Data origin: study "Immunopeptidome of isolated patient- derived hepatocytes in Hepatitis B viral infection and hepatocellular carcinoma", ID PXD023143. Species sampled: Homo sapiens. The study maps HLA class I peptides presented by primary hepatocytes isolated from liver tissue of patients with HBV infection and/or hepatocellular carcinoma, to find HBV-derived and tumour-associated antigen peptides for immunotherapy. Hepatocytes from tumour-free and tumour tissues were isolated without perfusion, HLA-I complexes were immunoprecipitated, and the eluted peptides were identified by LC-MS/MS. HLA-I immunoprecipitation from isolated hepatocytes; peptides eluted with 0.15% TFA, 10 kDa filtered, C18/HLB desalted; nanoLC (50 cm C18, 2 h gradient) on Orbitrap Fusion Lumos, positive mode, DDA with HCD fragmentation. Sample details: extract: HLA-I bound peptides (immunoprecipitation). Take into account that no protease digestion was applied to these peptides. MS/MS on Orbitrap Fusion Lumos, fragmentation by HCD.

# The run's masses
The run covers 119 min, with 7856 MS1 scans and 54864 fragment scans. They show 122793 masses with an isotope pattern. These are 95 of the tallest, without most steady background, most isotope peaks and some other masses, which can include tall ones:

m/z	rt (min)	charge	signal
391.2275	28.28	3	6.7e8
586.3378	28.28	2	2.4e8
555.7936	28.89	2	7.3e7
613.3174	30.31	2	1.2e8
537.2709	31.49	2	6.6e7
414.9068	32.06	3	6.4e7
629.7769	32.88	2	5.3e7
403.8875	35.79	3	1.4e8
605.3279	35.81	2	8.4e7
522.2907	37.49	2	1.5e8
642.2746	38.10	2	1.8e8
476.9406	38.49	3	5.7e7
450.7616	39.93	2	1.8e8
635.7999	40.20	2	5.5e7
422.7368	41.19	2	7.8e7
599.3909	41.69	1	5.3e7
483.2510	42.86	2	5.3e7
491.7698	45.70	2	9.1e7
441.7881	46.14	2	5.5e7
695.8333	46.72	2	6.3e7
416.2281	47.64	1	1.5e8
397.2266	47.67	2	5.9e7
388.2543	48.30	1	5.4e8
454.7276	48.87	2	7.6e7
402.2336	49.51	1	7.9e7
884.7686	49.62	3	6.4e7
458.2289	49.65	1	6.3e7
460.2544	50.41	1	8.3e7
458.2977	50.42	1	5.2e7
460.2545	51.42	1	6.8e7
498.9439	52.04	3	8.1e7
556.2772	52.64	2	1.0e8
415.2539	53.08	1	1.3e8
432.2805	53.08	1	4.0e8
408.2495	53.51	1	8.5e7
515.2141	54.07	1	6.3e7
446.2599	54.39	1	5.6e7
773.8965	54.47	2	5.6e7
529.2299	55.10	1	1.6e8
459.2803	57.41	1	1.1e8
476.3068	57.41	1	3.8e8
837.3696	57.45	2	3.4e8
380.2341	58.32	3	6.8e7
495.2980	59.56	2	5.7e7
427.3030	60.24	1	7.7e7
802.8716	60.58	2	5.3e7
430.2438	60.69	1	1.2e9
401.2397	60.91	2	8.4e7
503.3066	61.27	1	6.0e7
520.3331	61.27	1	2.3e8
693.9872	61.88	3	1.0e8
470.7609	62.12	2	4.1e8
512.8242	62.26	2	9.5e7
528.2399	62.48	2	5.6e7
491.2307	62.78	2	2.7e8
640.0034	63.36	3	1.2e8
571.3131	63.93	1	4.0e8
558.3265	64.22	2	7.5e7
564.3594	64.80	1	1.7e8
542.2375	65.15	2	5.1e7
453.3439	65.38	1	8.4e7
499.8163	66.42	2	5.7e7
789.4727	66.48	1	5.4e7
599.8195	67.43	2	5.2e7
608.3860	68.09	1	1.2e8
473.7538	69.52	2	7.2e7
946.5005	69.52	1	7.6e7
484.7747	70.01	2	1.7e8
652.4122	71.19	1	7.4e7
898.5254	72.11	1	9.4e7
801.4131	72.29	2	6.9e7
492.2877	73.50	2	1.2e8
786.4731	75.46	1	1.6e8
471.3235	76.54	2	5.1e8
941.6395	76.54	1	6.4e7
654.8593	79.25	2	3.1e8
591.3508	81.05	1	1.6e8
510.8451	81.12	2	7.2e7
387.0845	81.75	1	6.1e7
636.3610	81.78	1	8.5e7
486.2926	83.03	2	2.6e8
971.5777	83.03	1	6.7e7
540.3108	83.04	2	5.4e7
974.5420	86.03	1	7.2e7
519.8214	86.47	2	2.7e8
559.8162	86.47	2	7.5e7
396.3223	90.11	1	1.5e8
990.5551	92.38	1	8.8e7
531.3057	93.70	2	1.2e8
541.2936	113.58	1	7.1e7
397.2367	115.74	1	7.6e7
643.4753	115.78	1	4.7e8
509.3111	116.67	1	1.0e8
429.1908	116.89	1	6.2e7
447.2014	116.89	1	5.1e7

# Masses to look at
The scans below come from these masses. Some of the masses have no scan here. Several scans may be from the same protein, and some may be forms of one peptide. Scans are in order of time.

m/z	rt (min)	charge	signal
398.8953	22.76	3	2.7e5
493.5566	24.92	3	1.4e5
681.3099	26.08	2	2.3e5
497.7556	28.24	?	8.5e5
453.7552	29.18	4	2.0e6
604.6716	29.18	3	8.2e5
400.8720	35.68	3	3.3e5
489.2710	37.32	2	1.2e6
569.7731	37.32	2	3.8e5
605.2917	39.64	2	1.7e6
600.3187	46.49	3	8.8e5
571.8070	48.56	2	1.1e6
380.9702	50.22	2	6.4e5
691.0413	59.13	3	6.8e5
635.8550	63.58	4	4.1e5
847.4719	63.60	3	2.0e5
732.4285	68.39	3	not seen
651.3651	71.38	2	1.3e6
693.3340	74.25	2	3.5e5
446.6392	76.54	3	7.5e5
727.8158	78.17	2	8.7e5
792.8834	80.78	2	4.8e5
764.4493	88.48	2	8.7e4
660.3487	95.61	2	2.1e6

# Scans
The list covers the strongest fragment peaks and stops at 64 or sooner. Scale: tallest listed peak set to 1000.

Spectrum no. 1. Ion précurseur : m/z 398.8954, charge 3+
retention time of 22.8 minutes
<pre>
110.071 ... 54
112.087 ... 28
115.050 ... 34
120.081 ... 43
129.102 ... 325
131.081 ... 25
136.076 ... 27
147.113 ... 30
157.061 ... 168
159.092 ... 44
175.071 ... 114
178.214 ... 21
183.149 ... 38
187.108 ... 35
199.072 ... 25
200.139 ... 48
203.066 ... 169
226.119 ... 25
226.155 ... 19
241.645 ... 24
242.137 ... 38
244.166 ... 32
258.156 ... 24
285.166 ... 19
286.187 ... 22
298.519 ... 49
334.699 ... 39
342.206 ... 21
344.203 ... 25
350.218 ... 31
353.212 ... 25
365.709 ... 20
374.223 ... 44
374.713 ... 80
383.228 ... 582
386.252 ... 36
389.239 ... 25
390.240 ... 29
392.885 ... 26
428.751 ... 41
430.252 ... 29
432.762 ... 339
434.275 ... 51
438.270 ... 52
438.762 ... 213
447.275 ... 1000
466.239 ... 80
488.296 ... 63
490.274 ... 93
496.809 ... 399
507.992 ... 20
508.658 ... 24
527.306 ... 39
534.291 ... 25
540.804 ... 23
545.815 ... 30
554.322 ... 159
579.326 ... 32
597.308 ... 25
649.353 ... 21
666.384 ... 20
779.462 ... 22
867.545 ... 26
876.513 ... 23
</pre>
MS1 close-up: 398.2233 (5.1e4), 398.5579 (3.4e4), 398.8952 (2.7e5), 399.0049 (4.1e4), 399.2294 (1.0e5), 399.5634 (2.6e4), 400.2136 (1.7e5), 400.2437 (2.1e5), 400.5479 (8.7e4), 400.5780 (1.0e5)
Likeliest peptide: SDVPIRHSRK [99%]
Ion assignments: y7 2+ (447.275); y8 2+ (496.809); y1-H2O (129.102); y7-NH3 2+ (438.762); b2 (203.066); y9 2+ (554.322); a2 (175.071); y8-NH3 2+ (488.296); imm(H) (110.071); y7-H2O 2+ (438.270); y7 3+ (298.519); y4 (527.306); y1 (147.113); imm(R-NH3) (112.087); y7-NH3 (876.513); y2-NH3 (286.187); y6-NH3 (779.462); y5 2+ (342.206); y5-NH3 (666.384)

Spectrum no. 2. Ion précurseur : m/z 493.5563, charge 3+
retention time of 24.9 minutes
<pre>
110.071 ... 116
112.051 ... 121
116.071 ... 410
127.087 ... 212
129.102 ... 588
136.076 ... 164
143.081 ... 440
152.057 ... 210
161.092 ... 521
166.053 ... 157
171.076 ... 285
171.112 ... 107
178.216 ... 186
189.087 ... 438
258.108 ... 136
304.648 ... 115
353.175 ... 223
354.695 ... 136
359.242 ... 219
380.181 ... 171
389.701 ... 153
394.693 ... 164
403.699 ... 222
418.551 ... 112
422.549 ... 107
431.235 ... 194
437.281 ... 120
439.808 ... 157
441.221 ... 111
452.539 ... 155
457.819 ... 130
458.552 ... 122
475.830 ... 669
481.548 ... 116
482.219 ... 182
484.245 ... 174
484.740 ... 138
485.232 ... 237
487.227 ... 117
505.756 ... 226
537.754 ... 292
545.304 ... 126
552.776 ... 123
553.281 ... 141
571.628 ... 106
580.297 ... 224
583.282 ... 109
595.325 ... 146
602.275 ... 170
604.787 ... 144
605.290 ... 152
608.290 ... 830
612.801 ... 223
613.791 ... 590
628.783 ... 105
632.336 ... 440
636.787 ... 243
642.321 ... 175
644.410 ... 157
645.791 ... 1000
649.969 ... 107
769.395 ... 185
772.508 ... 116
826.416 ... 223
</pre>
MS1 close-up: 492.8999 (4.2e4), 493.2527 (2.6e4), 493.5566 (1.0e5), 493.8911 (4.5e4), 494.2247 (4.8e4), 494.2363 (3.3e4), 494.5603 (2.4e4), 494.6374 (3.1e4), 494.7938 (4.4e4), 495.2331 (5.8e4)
Likeliest peptide: STSETM[+15.9949]GHSADRLA [99%]
Ion assignments: y12 2+ (645.791); y12-CH4SO 2+ (613.791); a2 (161.092); y6 (632.336); b2 (189.087); y10 2+ (537.754); b2-H2O (171.076); y12-H2O 2+ (636.787); y10-CH4SO 2+ (505.756); y8 (826.416); y3 (359.242); y7 (769.395); y11 2+ (602.275); b3-H2O (258.108); y5 (545.304); y9 2+ (487.227); imm(H) (110.071)

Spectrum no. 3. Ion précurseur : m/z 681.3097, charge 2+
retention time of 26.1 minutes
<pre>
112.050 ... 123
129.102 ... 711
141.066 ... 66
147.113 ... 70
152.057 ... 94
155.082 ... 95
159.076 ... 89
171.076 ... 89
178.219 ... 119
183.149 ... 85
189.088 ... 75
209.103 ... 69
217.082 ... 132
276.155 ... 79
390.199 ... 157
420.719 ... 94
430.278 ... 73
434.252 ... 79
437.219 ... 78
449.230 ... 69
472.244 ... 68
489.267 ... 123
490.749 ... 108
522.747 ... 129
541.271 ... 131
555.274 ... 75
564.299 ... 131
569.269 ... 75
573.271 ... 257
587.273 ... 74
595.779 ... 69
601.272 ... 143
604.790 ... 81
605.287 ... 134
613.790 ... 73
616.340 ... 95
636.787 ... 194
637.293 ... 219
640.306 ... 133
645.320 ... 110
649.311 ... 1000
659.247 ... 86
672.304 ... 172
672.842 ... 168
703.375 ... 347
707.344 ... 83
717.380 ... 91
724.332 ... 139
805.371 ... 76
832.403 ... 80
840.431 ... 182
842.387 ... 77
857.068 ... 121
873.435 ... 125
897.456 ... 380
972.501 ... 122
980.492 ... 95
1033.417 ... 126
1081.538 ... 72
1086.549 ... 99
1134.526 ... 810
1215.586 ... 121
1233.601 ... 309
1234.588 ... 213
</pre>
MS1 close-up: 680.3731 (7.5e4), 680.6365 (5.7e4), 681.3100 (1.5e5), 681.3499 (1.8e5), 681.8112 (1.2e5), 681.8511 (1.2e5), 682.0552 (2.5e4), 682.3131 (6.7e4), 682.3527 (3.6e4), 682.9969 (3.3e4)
Likeliest peptide: SETM[+15.9949]GHSADRLAA [99%]
Ion assignments: parent-CH4SO 2+ (649.311); y9 (897.456); y7 (703.375); y11 2+ (573.271); b12 2+ iso1 (637.293); b12 2+ (636.787); y8 (840.431); parent-H2O 2+ (672.304); b11 2+ (601.272); b2 (217.082); y11-CH4SO 2+ (541.271); y10 2+ (522.747); y10-CH4SO 2+ (490.749); y10-CH4SO (980.492); y6 (616.340); y8 2+ (420.719); b6 (659.247); a2 (189.088); y4 (430.278); y11-CH4SO (1081.538); y9 2+ (449.230)

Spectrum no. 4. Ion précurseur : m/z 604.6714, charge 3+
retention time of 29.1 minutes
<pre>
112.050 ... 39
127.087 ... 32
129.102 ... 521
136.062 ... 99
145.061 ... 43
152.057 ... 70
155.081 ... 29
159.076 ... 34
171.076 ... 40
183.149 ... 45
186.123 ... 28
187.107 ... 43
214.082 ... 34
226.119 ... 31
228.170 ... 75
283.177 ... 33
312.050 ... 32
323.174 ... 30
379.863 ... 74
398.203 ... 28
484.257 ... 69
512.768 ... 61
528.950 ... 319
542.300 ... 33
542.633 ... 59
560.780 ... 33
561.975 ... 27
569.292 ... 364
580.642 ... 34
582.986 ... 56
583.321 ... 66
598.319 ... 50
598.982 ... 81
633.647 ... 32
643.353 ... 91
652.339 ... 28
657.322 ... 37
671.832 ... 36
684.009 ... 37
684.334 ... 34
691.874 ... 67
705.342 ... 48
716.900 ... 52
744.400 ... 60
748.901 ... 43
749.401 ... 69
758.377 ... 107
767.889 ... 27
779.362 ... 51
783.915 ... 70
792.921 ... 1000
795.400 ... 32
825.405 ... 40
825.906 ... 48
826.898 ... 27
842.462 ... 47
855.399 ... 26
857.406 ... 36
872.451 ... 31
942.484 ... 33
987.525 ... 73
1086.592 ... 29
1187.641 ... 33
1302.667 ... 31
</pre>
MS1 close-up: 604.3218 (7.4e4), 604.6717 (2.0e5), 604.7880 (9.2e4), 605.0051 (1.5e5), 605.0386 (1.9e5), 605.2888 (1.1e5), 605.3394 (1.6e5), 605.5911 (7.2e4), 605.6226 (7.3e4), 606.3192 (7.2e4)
Likeliest peptide: KVPGKDTVTKDNGIRPS [99%]
Ion assignments: y15 2+ (792.921); y15 3+ (528.950); y7 (758.377); y6 (643.353); b2 (228.170); y9 (987.525); y15-H2O 2+ (783.915); y14 2+ (744.400); int. PGKDTV (598.319); y16 2+ (842.462); int. PGK (283.177); y11 (1187.641); y12 (1302.667); y10 (1086.592); int. PGKD (398.203); y16 3+ (561.975)

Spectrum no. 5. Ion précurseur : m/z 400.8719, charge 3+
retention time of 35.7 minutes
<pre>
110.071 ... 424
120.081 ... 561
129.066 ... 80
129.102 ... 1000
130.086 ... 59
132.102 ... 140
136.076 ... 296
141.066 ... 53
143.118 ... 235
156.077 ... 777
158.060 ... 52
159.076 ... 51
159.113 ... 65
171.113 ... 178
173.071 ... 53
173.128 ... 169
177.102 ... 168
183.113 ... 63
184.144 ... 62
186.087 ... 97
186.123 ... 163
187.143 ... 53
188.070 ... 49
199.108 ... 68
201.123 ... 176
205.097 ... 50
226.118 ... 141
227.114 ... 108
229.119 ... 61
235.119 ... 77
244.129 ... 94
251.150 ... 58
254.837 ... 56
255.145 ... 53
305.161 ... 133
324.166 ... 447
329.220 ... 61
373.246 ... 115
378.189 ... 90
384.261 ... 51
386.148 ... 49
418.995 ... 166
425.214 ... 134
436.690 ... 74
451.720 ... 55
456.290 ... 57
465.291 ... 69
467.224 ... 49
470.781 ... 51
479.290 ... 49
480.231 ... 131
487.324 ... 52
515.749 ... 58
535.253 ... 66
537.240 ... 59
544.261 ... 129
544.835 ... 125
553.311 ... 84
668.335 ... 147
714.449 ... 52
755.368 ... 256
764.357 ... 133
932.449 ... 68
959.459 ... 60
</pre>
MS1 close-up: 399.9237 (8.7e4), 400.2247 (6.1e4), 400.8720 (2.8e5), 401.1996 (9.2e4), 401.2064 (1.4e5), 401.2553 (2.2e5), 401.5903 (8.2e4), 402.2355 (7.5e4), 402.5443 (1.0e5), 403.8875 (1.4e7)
Likeliest peptide: LGAGFSDKTPAH [99%]
Ion assignments: y1 (156.077); imm(F) (120.081); y3 (324.166); imm(H) (110.071); y7 (755.368); a2 (143.118); b2 (171.113); int. GF-CO (177.102); y6 (668.335); y4 (425.214); y9 2+ (480.231); y11 2+ (544.261); y2 (227.114); int. GAG (186.087); int. DK (244.129); y7 2+ (378.189); y5 (553.311); int. GA (129.066); int. TP (199.108); y11-H2O 2+ (535.253); y9 (959.459); y10 2+ (515.749); y8 2+ (451.720); int. GF (205.097)

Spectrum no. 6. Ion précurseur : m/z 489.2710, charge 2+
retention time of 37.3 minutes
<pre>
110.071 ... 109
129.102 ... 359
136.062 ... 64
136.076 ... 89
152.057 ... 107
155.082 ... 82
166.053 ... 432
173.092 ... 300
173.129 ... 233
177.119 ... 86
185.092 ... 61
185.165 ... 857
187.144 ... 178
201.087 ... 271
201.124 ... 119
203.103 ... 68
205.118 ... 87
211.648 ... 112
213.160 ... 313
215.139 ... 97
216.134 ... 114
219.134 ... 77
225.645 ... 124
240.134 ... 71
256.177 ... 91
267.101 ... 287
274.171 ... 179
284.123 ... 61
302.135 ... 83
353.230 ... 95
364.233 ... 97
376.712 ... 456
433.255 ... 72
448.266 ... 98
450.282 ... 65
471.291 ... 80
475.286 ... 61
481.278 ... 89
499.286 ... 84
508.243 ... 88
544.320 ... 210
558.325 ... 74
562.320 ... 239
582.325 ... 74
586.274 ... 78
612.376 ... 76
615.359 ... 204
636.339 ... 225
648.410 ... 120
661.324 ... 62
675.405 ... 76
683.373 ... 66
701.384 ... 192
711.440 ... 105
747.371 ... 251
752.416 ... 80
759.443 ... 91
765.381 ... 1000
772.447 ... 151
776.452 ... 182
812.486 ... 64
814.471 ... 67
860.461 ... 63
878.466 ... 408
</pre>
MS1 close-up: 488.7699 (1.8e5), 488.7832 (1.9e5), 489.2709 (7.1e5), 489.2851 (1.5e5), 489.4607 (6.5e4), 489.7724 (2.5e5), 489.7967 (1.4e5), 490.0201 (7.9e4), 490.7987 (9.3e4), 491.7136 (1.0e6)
Likeliest peptide: VLEKAGLTM[+15.9949] [99%]
Ion assignments: y7 (765.381); a2 (185.165); y1 (166.053); y8 (878.466); b2 (213.160); y2 (267.101); y7-H2O (747.371); y6 (636.339); y7-CH4SO (701.384); b7 (711.440); y5 (508.243); y2-CH4SO (203.103); y8-CH4SO (814.471); b8 (812.486); y8-H2O (860.461)

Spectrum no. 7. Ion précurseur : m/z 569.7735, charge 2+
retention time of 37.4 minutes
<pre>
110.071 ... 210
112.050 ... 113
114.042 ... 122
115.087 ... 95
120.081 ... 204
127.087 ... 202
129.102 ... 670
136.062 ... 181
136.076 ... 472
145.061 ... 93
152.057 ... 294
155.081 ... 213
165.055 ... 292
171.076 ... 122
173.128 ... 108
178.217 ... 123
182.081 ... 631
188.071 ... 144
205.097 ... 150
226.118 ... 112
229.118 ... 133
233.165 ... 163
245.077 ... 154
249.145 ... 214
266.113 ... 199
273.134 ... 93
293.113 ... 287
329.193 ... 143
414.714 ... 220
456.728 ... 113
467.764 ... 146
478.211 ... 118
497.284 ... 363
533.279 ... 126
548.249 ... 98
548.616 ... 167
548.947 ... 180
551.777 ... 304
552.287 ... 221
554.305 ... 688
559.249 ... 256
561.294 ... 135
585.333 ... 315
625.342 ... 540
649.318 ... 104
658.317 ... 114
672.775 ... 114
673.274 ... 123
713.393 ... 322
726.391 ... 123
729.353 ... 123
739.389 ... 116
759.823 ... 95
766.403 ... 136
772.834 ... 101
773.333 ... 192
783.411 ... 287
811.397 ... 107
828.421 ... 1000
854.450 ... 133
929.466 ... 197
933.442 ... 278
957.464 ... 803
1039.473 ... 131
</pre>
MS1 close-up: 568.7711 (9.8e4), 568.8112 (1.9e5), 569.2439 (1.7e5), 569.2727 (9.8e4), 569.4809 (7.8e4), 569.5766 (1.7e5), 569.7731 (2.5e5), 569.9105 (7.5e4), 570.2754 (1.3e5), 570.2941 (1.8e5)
Likeliest peptide: VSRLEQDEY [99%]
Ion assignments: b7 (828.421); b8 (957.464); y1 (182.081); imm(Y) (136.076); b6 (713.393); b5 (585.333); y2-H2O (293.113); b7 2+ (414.714); a8 (929.466); y8 (1039.473); b7-NH3 (811.397)

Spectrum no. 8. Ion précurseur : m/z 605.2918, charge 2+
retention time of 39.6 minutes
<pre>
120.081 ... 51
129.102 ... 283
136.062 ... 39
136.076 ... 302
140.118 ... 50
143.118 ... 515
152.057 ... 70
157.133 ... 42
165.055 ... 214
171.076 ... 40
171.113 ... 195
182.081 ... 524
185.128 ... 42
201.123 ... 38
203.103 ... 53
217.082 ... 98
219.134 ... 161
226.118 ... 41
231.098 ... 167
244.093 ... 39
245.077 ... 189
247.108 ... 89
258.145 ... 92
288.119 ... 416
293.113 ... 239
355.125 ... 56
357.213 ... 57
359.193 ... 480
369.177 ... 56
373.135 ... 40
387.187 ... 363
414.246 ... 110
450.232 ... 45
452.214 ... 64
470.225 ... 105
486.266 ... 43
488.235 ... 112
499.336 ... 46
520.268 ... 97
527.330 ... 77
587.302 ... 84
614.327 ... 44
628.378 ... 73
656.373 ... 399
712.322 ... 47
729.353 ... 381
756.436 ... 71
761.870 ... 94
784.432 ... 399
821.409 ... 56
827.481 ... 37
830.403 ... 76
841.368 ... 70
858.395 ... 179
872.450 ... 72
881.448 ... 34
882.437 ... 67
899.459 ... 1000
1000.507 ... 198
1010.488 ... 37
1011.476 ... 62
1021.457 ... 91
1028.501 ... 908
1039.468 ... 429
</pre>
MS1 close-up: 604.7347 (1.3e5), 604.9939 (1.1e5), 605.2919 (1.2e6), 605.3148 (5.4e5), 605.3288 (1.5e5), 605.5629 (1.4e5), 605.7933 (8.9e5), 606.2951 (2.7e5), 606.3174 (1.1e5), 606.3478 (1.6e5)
Relative to scan 7, the neutral mass is about 71.04 Da heavier. The peaks in common include scan 7's y1 and y8. Shifted by that mass, divided by the ion's charge: scan 7's b5 to 656.373 (b6 here), b6 to 784.432 (b7 here), b7 to 899.459 (b8 here), b7 2+ to 450.232 (b8 2+ here), b8 to 1028.501 (b9 here).
Likeliest peptide: AVSRLEQDEY [99%]
Ion assignments: b8 (899.459); b9 (1028.501); y1 (182.081); a2 (143.118); y8 (1039.468); b6 (656.373); b7 (784.432); imm(Y) (136.076); y2-H2O (293.113); a9 (1000.507); b2 (171.113); int. DE (245.077); b4 (414.246); int. DE-CO (217.082); b3 (258.145); y8-H2O (1021.457); b5 (527.330); a6 (628.378); a7 (756.436); b8-NH3 (882.437); b9-NH3 (1011.476); int. EQD-H2O (355.125); a5 (499.336); b8 2+ (450.232); int. SRLE (486.266); int. EQD (373.135); int. QD (244.093); b9-H2O (1010.488); b8-H2O (881.448)

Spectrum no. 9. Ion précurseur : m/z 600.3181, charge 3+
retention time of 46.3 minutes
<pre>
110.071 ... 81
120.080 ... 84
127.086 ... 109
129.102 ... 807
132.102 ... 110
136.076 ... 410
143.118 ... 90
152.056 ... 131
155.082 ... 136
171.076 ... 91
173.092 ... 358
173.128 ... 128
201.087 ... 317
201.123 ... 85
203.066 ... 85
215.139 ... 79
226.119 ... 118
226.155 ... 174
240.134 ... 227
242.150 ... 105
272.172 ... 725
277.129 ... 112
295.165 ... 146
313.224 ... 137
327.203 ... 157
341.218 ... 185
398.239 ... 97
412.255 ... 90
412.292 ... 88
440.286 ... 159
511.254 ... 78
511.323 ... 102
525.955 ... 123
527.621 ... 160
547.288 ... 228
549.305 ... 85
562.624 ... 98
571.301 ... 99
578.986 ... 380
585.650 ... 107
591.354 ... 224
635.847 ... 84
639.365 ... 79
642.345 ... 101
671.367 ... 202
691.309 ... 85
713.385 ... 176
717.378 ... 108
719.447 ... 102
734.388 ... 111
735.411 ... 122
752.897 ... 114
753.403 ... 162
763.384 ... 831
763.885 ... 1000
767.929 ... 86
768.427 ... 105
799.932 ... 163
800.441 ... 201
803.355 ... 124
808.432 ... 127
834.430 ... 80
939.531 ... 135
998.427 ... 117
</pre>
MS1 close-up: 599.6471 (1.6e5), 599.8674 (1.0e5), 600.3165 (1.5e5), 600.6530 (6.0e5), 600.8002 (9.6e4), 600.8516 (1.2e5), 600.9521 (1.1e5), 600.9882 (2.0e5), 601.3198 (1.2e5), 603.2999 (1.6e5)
Likeliest peptide: AEEKALAM[+15.9949]GYKPKAYL [99%]
Ion assignments: imm(Y) (136.076); parent-CH4SO 3+ (578.986); a2 (173.092); b2 (201.087); y5 (591.354); y12 2+ (671.367); y14 2+ iso1 (800.441); b7 (713.385); y14 2+ (799.932); b14 2+ iso1 (753.403); y2 (295.165); int. KAL (313.224); y8 (939.531); y13 2+ (735.411); b14 2+ (752.897); y1 (132.102); b13 2+ (717.378); y6 (719.447); b6 (642.345); y11 2+ (635.847); b15 2+ (834.430); y12-CH4SO 2+ (639.365); b5-H2O (511.254)

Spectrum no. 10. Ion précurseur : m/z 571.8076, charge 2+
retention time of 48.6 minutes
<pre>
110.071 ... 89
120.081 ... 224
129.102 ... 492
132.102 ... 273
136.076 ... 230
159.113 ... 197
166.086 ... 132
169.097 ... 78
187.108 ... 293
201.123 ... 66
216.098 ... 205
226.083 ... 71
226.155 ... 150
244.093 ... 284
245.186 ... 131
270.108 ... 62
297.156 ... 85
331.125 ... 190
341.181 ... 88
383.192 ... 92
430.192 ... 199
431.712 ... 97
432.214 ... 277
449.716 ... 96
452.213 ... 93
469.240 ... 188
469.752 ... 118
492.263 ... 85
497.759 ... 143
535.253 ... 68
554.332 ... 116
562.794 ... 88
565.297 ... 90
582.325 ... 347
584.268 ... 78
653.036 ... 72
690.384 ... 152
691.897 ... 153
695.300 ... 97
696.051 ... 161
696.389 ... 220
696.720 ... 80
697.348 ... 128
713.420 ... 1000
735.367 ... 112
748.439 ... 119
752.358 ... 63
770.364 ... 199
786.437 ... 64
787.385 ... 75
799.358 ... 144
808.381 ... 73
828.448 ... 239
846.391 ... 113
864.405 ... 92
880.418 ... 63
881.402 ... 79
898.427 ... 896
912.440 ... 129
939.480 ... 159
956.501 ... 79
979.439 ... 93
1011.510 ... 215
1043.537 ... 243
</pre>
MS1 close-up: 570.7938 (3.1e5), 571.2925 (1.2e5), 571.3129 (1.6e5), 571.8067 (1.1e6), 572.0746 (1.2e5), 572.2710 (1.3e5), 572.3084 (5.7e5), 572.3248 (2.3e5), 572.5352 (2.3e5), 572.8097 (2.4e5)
Likeliest peptide: VSQDPKDQLL [99%]
Ion assignments: y6 (713.420); b8 (898.427); int. PKDQL (582.325); b2 (187.108); int. QD (244.093); y1 (132.102); y9 (1043.537); y7 (828.448); y6-NH3 (696.389); b9 (1011.510); int. SQ (216.098); b4 (430.192); b7 (770.364); a2 (159.113); int. SQD (331.125); int. QDPK (469.240); y8-NH3 (939.480); int. PK (226.155); y2 (245.186); y8-H2O 2+ (469.752); b8 2+ (449.716); int. DPK (341.181); b3-H2O (297.156); y8 (956.501); b8-NH3 (881.402); b2-H2O (169.097); b7-H2O (752.358); b8-H2O (880.418)

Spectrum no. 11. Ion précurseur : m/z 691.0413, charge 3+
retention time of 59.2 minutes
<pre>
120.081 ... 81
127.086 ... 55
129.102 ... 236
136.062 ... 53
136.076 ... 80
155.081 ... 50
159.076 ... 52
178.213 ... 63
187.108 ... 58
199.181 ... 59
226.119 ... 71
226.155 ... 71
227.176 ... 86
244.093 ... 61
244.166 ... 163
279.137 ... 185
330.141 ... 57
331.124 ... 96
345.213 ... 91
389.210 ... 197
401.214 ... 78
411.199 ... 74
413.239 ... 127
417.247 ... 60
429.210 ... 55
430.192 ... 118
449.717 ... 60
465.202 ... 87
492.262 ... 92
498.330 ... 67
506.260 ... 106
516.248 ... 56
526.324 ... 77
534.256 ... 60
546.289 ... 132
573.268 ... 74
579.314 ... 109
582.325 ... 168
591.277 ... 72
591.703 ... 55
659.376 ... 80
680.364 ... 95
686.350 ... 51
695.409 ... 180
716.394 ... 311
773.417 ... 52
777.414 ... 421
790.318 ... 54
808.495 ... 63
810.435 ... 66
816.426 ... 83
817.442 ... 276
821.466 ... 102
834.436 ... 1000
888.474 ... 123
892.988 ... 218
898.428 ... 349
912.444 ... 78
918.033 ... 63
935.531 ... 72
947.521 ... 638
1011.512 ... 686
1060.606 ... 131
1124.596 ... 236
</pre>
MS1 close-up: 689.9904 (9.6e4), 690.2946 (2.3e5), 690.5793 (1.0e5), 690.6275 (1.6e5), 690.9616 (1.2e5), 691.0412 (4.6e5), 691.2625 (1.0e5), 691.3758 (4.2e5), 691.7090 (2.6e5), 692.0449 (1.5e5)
Against scan 10, the neutral mass is about 928.50 Da heavier. Shared peaks include that scan's b2, b4, b8, b8 2+ and b9. Shifted by that mass: scan 10's y1 to 1060.606 (y10 here).
Likeliest peptide: VSQDPKDQLLLGPTYATPK [99%]
Ion assignments: y8 (834.436); b9 (1011.512); y9 (947.521); y7 (777.414); b8 (898.428); b10 (1124.596); y1-H2O (129.102); y7 2+ (389.210); int. PKDQLL (695.409); int. PKDQL (582.325); y2 (244.166); y10 (1060.606); b4 (430.192); y5 (579.314); b9 2+ (506.260); y15 2+ (821.466); int. SQD (331.124); y6 (680.364); y3 (345.213); int. LL (227.176); y8-H2O (816.426); imm(Y) (136.076); y2-H2O (226.155); int. QD (244.093); b8 2+ (449.717); int. PTYAT (534.256); int. LL-CO (199.181); b2 (187.108); int. GP-CO (127.086); int. GP (155.081)

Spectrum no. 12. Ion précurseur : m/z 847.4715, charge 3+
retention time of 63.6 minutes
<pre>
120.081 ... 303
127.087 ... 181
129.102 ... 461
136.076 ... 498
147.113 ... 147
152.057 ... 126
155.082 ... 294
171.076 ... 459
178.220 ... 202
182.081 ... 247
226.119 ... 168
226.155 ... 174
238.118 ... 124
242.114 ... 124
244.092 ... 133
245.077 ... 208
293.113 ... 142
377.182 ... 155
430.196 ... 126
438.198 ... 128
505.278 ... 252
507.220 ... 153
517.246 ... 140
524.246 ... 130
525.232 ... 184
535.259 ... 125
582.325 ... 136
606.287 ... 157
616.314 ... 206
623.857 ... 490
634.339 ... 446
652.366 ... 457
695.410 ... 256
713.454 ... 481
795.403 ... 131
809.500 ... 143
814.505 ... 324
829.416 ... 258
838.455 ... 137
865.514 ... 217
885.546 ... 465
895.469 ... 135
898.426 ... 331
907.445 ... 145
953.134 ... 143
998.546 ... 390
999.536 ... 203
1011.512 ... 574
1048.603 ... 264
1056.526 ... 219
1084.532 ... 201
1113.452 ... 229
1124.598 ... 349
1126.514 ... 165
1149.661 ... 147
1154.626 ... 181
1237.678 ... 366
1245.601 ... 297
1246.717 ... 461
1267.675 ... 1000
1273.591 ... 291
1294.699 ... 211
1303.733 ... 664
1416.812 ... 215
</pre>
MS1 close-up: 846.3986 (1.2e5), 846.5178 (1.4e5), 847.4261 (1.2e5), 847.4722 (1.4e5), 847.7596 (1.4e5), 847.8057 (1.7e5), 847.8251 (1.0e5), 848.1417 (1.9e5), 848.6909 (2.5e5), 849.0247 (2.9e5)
Against scan 11, the neutral mass is about 469.29 Da heavier. The peaks in common include scan 11's b4, b8, b9 and b10. Moved by the same mass: scan 11's y2 to 713.454 (y6 here), y3 to 814.505 (y7 here), y5 to 1048.603 (y9 here), y6 to 1149.661 (y10 here), y7 to 1246.717 (y11 here).
Likeliest peptide: VSQDPKDQLLLGPTYATPKVLEK [99%]
Ion assignments: y12 (1303.733); b9 (1011.512); imm(Y) (136.076); y11 2+ (623.857); y6 (713.454); y8 (885.546); y11 (1246.717); y1-H2O (129.102); y12 2+ (652.366); b11 (1237.678); b10 (1124.598); b8 (898.426); y7 (814.505); y9 (1048.603); int. PKDQLL (695.410); y13 (1416.812); b12 (1294.699); y10 (1149.661); y1 (147.113); int. PKDQL (582.325); b4 (430.196)

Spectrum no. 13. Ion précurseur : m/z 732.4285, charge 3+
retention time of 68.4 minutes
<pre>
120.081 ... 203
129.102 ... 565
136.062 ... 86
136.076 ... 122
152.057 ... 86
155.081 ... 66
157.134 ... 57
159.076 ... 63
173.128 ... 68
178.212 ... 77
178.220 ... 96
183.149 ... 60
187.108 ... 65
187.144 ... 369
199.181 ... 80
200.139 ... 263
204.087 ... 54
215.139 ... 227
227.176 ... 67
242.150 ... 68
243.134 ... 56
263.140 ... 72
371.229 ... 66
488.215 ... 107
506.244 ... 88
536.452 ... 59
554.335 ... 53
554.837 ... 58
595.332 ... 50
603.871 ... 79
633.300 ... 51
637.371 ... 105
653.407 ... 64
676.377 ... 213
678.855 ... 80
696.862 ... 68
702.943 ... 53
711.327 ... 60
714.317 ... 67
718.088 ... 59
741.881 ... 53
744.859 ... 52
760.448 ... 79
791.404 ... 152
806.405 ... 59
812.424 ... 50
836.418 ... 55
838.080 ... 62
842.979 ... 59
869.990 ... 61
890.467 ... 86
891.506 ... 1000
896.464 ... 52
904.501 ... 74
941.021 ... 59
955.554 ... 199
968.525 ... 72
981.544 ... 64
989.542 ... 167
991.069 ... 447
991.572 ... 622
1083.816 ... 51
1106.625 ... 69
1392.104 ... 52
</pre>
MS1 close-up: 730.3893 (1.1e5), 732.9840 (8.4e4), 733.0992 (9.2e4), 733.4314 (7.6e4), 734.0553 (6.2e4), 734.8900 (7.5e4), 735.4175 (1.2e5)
Likeliest peptide: TLAKPNIRNVVVVDGVRTPF [99%]
Ion assignments: y16 2+ (891.506); b9-NH3 (991.572); y18 2+ (991.069); a2 (187.144); int. AK (200.139); b2 (215.139); y6 (676.377); imm(F) (120.081); y17 2+ (955.554); y9 (989.542); y7 (791.404); y17 3+ (637.371); y8 (890.467); b11 2+ (603.871); b14 2+ (760.448); y2 (263.140); b12 2+ (653.407); y15 2+ (842.979); b10 2+ iso1 (554.837); b13 2+ (702.943); b10 2+ (554.335); int. PNIRN (595.332)

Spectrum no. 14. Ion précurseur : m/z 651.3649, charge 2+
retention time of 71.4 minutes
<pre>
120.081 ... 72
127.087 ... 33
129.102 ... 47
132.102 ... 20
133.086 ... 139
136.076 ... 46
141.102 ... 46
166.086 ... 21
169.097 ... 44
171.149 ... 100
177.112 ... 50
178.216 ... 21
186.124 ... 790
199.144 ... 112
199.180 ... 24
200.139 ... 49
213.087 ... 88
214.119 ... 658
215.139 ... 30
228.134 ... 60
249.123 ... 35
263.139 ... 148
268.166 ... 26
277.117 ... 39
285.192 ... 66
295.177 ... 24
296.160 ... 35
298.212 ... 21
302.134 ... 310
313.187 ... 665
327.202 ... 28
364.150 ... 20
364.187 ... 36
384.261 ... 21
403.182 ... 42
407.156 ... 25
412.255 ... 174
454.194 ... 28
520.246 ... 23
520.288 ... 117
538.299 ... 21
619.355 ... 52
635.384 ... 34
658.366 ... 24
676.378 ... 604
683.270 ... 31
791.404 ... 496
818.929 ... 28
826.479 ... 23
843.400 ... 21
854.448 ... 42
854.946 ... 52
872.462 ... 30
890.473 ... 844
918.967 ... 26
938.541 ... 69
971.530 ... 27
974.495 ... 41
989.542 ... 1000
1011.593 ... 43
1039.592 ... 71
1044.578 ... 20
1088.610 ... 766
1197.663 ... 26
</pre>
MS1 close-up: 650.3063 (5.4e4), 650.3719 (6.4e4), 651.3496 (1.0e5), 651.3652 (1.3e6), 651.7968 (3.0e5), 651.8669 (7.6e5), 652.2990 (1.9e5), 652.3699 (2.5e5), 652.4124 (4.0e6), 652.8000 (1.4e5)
Compared with scan 13, this peptide measures about 893.55 Da lighter. Recurring here: scan 13's y2, y6, y7, y8 and y9.
Likeliest peptide: NVVVVDGVRTPF [99%]
Ion assignments: y9 (989.542); y8 (890.473); a2 (186.124); y10 (1088.610); b3 (313.187); b2 (214.119); y6 (676.378); y7 (791.404); b4 (412.255); y2 (263.139); y4 (520.288); int. VV (199.144); int. VV-CO (171.149); imm(F) (120.081); b10 (1039.592); b9 (938.541); a3 (285.192); y5 (619.355); a10 (1011.593); y3 (364.187); b3-NH3 (296.160); y8-H2O (872.462); y9-H2O (971.530); b3-H2O (295.177); y6-H2O (658.366); a4 (384.261); y1 (166.086); int. VVV (298.212)

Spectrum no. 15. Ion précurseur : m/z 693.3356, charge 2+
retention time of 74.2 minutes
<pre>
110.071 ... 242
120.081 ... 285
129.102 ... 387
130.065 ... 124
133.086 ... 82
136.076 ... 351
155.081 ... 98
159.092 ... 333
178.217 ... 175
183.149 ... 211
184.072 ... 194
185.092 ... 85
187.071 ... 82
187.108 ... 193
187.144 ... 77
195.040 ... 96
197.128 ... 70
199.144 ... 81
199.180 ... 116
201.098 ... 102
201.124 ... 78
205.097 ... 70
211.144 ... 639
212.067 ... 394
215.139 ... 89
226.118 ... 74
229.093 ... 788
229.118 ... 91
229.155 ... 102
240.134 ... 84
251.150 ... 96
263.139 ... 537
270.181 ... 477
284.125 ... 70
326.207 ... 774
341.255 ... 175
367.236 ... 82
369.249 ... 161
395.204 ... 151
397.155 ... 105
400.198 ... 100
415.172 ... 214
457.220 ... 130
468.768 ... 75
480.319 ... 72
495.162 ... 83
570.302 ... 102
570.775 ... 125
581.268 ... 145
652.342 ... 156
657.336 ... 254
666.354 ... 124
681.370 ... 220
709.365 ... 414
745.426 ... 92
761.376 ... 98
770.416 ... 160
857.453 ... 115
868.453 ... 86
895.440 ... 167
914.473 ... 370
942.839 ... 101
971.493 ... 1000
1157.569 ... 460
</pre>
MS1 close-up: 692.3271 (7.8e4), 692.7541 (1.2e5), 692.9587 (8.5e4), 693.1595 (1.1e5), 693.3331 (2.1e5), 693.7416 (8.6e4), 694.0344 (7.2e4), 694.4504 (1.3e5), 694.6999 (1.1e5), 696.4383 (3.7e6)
Likeliest peptide: NNWGGSLSLGHPF [99%]
Ion assignments: y10 (971.493); b2 (229.093); y2 (263.139); y11 (1157.569); b2-NH3 (212.067); y9 (914.473); imm(W) (159.092); imm(F) (120.081); y6 (657.336); imm(H) (110.071); b3 (415.172); y7 (770.416); int. SLGH (395.204); y4 (457.220); y8 (857.453); a2 (201.098); y5 (570.302); y3 (400.198); int. SL (201.124)

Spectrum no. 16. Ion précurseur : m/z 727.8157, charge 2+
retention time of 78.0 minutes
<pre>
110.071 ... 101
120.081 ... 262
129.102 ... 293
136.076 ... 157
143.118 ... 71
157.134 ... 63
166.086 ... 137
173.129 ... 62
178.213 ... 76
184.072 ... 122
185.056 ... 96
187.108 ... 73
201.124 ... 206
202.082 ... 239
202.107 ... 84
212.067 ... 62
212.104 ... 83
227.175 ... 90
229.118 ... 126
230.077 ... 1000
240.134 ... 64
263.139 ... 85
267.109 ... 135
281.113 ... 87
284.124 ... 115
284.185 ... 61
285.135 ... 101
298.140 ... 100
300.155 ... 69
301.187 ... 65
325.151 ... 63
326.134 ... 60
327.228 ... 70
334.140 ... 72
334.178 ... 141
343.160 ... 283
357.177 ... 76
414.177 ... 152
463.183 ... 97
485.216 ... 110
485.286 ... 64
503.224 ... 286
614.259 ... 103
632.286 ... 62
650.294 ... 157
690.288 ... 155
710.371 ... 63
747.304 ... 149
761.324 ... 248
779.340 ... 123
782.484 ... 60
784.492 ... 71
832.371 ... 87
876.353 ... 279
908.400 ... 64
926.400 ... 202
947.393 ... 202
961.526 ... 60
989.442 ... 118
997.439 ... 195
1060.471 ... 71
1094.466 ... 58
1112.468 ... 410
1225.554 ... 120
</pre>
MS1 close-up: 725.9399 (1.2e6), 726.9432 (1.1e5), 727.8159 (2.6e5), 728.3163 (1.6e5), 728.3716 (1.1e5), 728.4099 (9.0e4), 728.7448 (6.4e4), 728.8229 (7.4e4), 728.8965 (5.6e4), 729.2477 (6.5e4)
Likeliest peptide: NDIDAFEFHEAF [99%]
Ion assignments: b2 (230.077); y9 (1112.468); y4 (503.224); b3 (343.160); imm(F) (120.081); y6-H2O (761.324); a2 (202.082); int. DI-CO (201.124); y7 (926.400); y8 (997.439); y5 (650.294); int. EFH (414.177); y1 (166.086); int. HE (267.109); int. DI (229.118); y6 (779.340); y10 (1225.554); y4-H2O (485.216); imm(H) (110.071); int. FH (285.135); int. DAFE (463.183); int. DAF (334.140); int. IDA (300.155); y7-H2O (908.400); b3-H2O (325.151); y5-H2O (632.286); b2-H2O (212.067); b3-NH3 (326.134); y9-H2O (1094.466)

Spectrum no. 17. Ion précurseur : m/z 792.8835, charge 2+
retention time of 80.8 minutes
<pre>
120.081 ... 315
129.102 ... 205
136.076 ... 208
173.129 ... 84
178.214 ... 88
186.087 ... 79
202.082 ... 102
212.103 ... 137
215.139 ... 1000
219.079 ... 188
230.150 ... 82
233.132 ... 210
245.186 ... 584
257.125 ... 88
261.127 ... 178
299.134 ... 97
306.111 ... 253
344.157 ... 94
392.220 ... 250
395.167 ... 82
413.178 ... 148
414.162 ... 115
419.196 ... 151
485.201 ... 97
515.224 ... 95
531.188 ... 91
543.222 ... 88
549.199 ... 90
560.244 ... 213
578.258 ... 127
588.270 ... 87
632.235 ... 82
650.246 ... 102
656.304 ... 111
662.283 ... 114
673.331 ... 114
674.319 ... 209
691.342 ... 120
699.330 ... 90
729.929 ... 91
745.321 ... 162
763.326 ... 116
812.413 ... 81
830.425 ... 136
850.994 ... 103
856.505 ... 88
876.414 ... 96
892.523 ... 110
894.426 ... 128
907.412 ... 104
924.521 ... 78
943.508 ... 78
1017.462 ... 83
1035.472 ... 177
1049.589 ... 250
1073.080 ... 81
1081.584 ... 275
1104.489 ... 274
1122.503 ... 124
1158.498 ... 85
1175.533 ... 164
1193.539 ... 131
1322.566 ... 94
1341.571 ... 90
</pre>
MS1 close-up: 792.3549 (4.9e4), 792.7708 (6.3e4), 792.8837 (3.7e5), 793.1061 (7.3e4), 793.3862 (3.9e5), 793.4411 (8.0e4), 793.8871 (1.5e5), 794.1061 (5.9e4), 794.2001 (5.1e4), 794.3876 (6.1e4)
Likeliest peptide: AANSSFLTDGASAM[+15.9949]LI [99%]
Ion assignments: y2 (245.186); imm(F) (120.081); b12-H2O (1104.489); int. SAM[+15.9949] (306.111); y3 (392.220); b6-H2O (560.244); b7-NH3 (674.319); b11 (1035.472); b13-H2O (1175.533); int. SAM[+15.9949]L (419.196); b5-H2O (413.178); y9-CH4SO (830.425); b13 (1193.539); y9 (894.426); b6 (578.258); b12 (1122.503); b7 (691.342); b5-NH3 (414.162); b7-H2O (673.331); b9 (907.412); y9-H2O (876.414); b4 (344.157); b14-H2O (1322.566); b3 (257.125); b11-H2O (1017.462); y10-CH4SO (943.508)

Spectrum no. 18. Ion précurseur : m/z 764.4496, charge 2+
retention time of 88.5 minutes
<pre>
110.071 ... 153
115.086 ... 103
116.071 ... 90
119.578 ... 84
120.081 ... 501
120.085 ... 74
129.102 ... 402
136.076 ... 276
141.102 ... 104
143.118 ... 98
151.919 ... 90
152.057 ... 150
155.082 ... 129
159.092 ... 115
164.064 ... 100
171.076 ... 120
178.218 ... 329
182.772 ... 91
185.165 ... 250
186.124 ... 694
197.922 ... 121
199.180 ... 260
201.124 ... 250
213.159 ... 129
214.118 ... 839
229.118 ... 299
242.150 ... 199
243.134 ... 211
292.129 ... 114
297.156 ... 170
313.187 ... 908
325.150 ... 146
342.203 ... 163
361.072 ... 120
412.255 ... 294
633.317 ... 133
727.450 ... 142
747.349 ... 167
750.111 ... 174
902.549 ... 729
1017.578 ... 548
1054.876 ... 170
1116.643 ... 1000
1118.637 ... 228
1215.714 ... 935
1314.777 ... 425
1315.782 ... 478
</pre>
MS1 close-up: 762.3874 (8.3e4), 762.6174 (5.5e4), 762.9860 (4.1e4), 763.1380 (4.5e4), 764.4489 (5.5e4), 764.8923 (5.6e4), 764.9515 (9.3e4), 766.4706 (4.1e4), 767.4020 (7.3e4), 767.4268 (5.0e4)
Against scan 14, this peptide measures about 226.17 Da heavier. Recurring here: that scan's b2, b3 and b4. Shifted by that mass: scan 14's y6 to 902.549 (y8 here), y7 to 1017.578 (y9 here), y8 to 1116.643 (y10 here), y9 to 1215.714 (y11 here), y10 to 1314.777 (y12 here).
Likeliest peptide: NVVVVDGVRTPFLL [90%]
Ion assignments: y10 (1116.643); y11 (1215.714); b3 (313.187); b2 (214.118); y8 (902.549); a2 (186.124); y9 (1017.578); imm(F) (120.081); y12 iso1 (1315.782); y12 (1314.777); b4 (412.255); b11-H2O (1118.637)

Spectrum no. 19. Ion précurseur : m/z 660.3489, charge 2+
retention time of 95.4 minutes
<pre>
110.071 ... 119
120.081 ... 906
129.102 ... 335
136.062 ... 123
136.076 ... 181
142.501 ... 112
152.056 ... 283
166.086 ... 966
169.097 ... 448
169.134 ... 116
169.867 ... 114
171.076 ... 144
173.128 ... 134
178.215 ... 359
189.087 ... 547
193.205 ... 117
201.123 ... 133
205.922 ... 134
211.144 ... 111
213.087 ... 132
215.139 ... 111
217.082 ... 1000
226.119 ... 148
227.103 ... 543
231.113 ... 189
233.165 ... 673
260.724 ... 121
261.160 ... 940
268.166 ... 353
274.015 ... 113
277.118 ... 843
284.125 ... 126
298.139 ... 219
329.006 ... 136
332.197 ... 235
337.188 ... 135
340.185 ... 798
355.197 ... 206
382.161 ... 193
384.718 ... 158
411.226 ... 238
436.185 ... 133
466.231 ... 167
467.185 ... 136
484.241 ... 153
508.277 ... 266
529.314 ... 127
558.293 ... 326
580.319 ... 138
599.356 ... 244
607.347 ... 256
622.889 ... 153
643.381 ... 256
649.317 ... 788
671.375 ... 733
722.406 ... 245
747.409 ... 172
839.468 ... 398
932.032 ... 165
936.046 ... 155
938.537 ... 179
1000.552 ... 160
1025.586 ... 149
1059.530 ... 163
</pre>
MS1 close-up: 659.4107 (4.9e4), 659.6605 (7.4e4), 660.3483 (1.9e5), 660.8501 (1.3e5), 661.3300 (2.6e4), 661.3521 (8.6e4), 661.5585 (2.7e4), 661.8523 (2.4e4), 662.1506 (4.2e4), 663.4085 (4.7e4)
Likeliest peptide: FLAPELPAVSEF [99%]
Ion assignments: int. SE (217.082); y1 (166.086); b2 (261.160); imm(F) (120.081); y2-H2O (277.118); int. PEL (340.185); y6 (649.317); b6 (671.375); a2 (233.165); int. SE-CO (189.087); int. PE (227.103); int. AP (169.097); b8 (839.468); int. PAV (268.166); b5 (558.293); int. PELPA (508.277); a6 (643.381); int. PELPAV (607.347); int. LAPE (411.226); b3 (332.197); int. APE (298.139); int. PAVS (355.197); y3 (382.161); b9 (938.537); y10 (1059.530); int. PAVSE (484.241); int. LP (211.144)

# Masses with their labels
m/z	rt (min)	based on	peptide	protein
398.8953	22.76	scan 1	SDVPIRHSRK	HADHB
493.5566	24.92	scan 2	STSETM[+15.9949]GHSADRLA	HADHB
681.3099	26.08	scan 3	SETM[+15.9949]GHSADRLAA	HADHB
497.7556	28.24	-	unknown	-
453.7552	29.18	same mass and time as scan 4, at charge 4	KVPGKDTVTKDNGIRPS	HADHB
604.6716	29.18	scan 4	KVPGKDTVTKDNGIRPS	HADHB
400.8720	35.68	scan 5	LGAGFSDKTPAH	HADHB
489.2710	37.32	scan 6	VLEKAGLTM[+15.9949]	HADHB
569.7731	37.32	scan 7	VSRLEQDEY	HADHB
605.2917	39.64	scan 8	AVSRLEQDEY	HADHB
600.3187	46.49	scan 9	AEEKALAM[+15.9949]GYKPKAYL	HADHB
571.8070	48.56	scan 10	VSQDPKDQLL	HADHB
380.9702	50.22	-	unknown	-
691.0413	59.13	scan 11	VSQDPKDQLLLGPTYATPK	HADHB
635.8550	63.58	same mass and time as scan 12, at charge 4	VSQDPKDQLLLGPTYATPKVLEK	HADHB
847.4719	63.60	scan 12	VSQDPKDQLLLGPTYATPKVLEK	HADHB
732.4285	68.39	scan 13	TLAKPNIRNVVVVDGVRTPF	HADHB
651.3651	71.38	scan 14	NVVVVDGVRTPF	HADHB
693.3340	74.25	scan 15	NNWGGSLSLGHPF	HADHB
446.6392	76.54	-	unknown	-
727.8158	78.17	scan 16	NDIDAFEFHEAF	HADHB
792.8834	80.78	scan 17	AANSSFLTDGASAM[+15.9949]LI	HADHB
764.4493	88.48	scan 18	NVVVVDGVRTPFLL	HADHB
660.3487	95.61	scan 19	FLAPELPAVSEF	HADHB

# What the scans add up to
- Scans 1, 2, 3, 4, 5, 6, 7, 8, 9, 10, 11, 12, 13, 14, 15, 16, 17, 18 and 19: 19 peptides of Trifunctional enzyme subunit beta, mitochondrial (HADHB, P55084). These scans cover residues 45-66, 121-132, 169-178, 206-232, 235-244, 268-284, 305-320, 322-337, 343-382 and 418-430 of its 474 residues.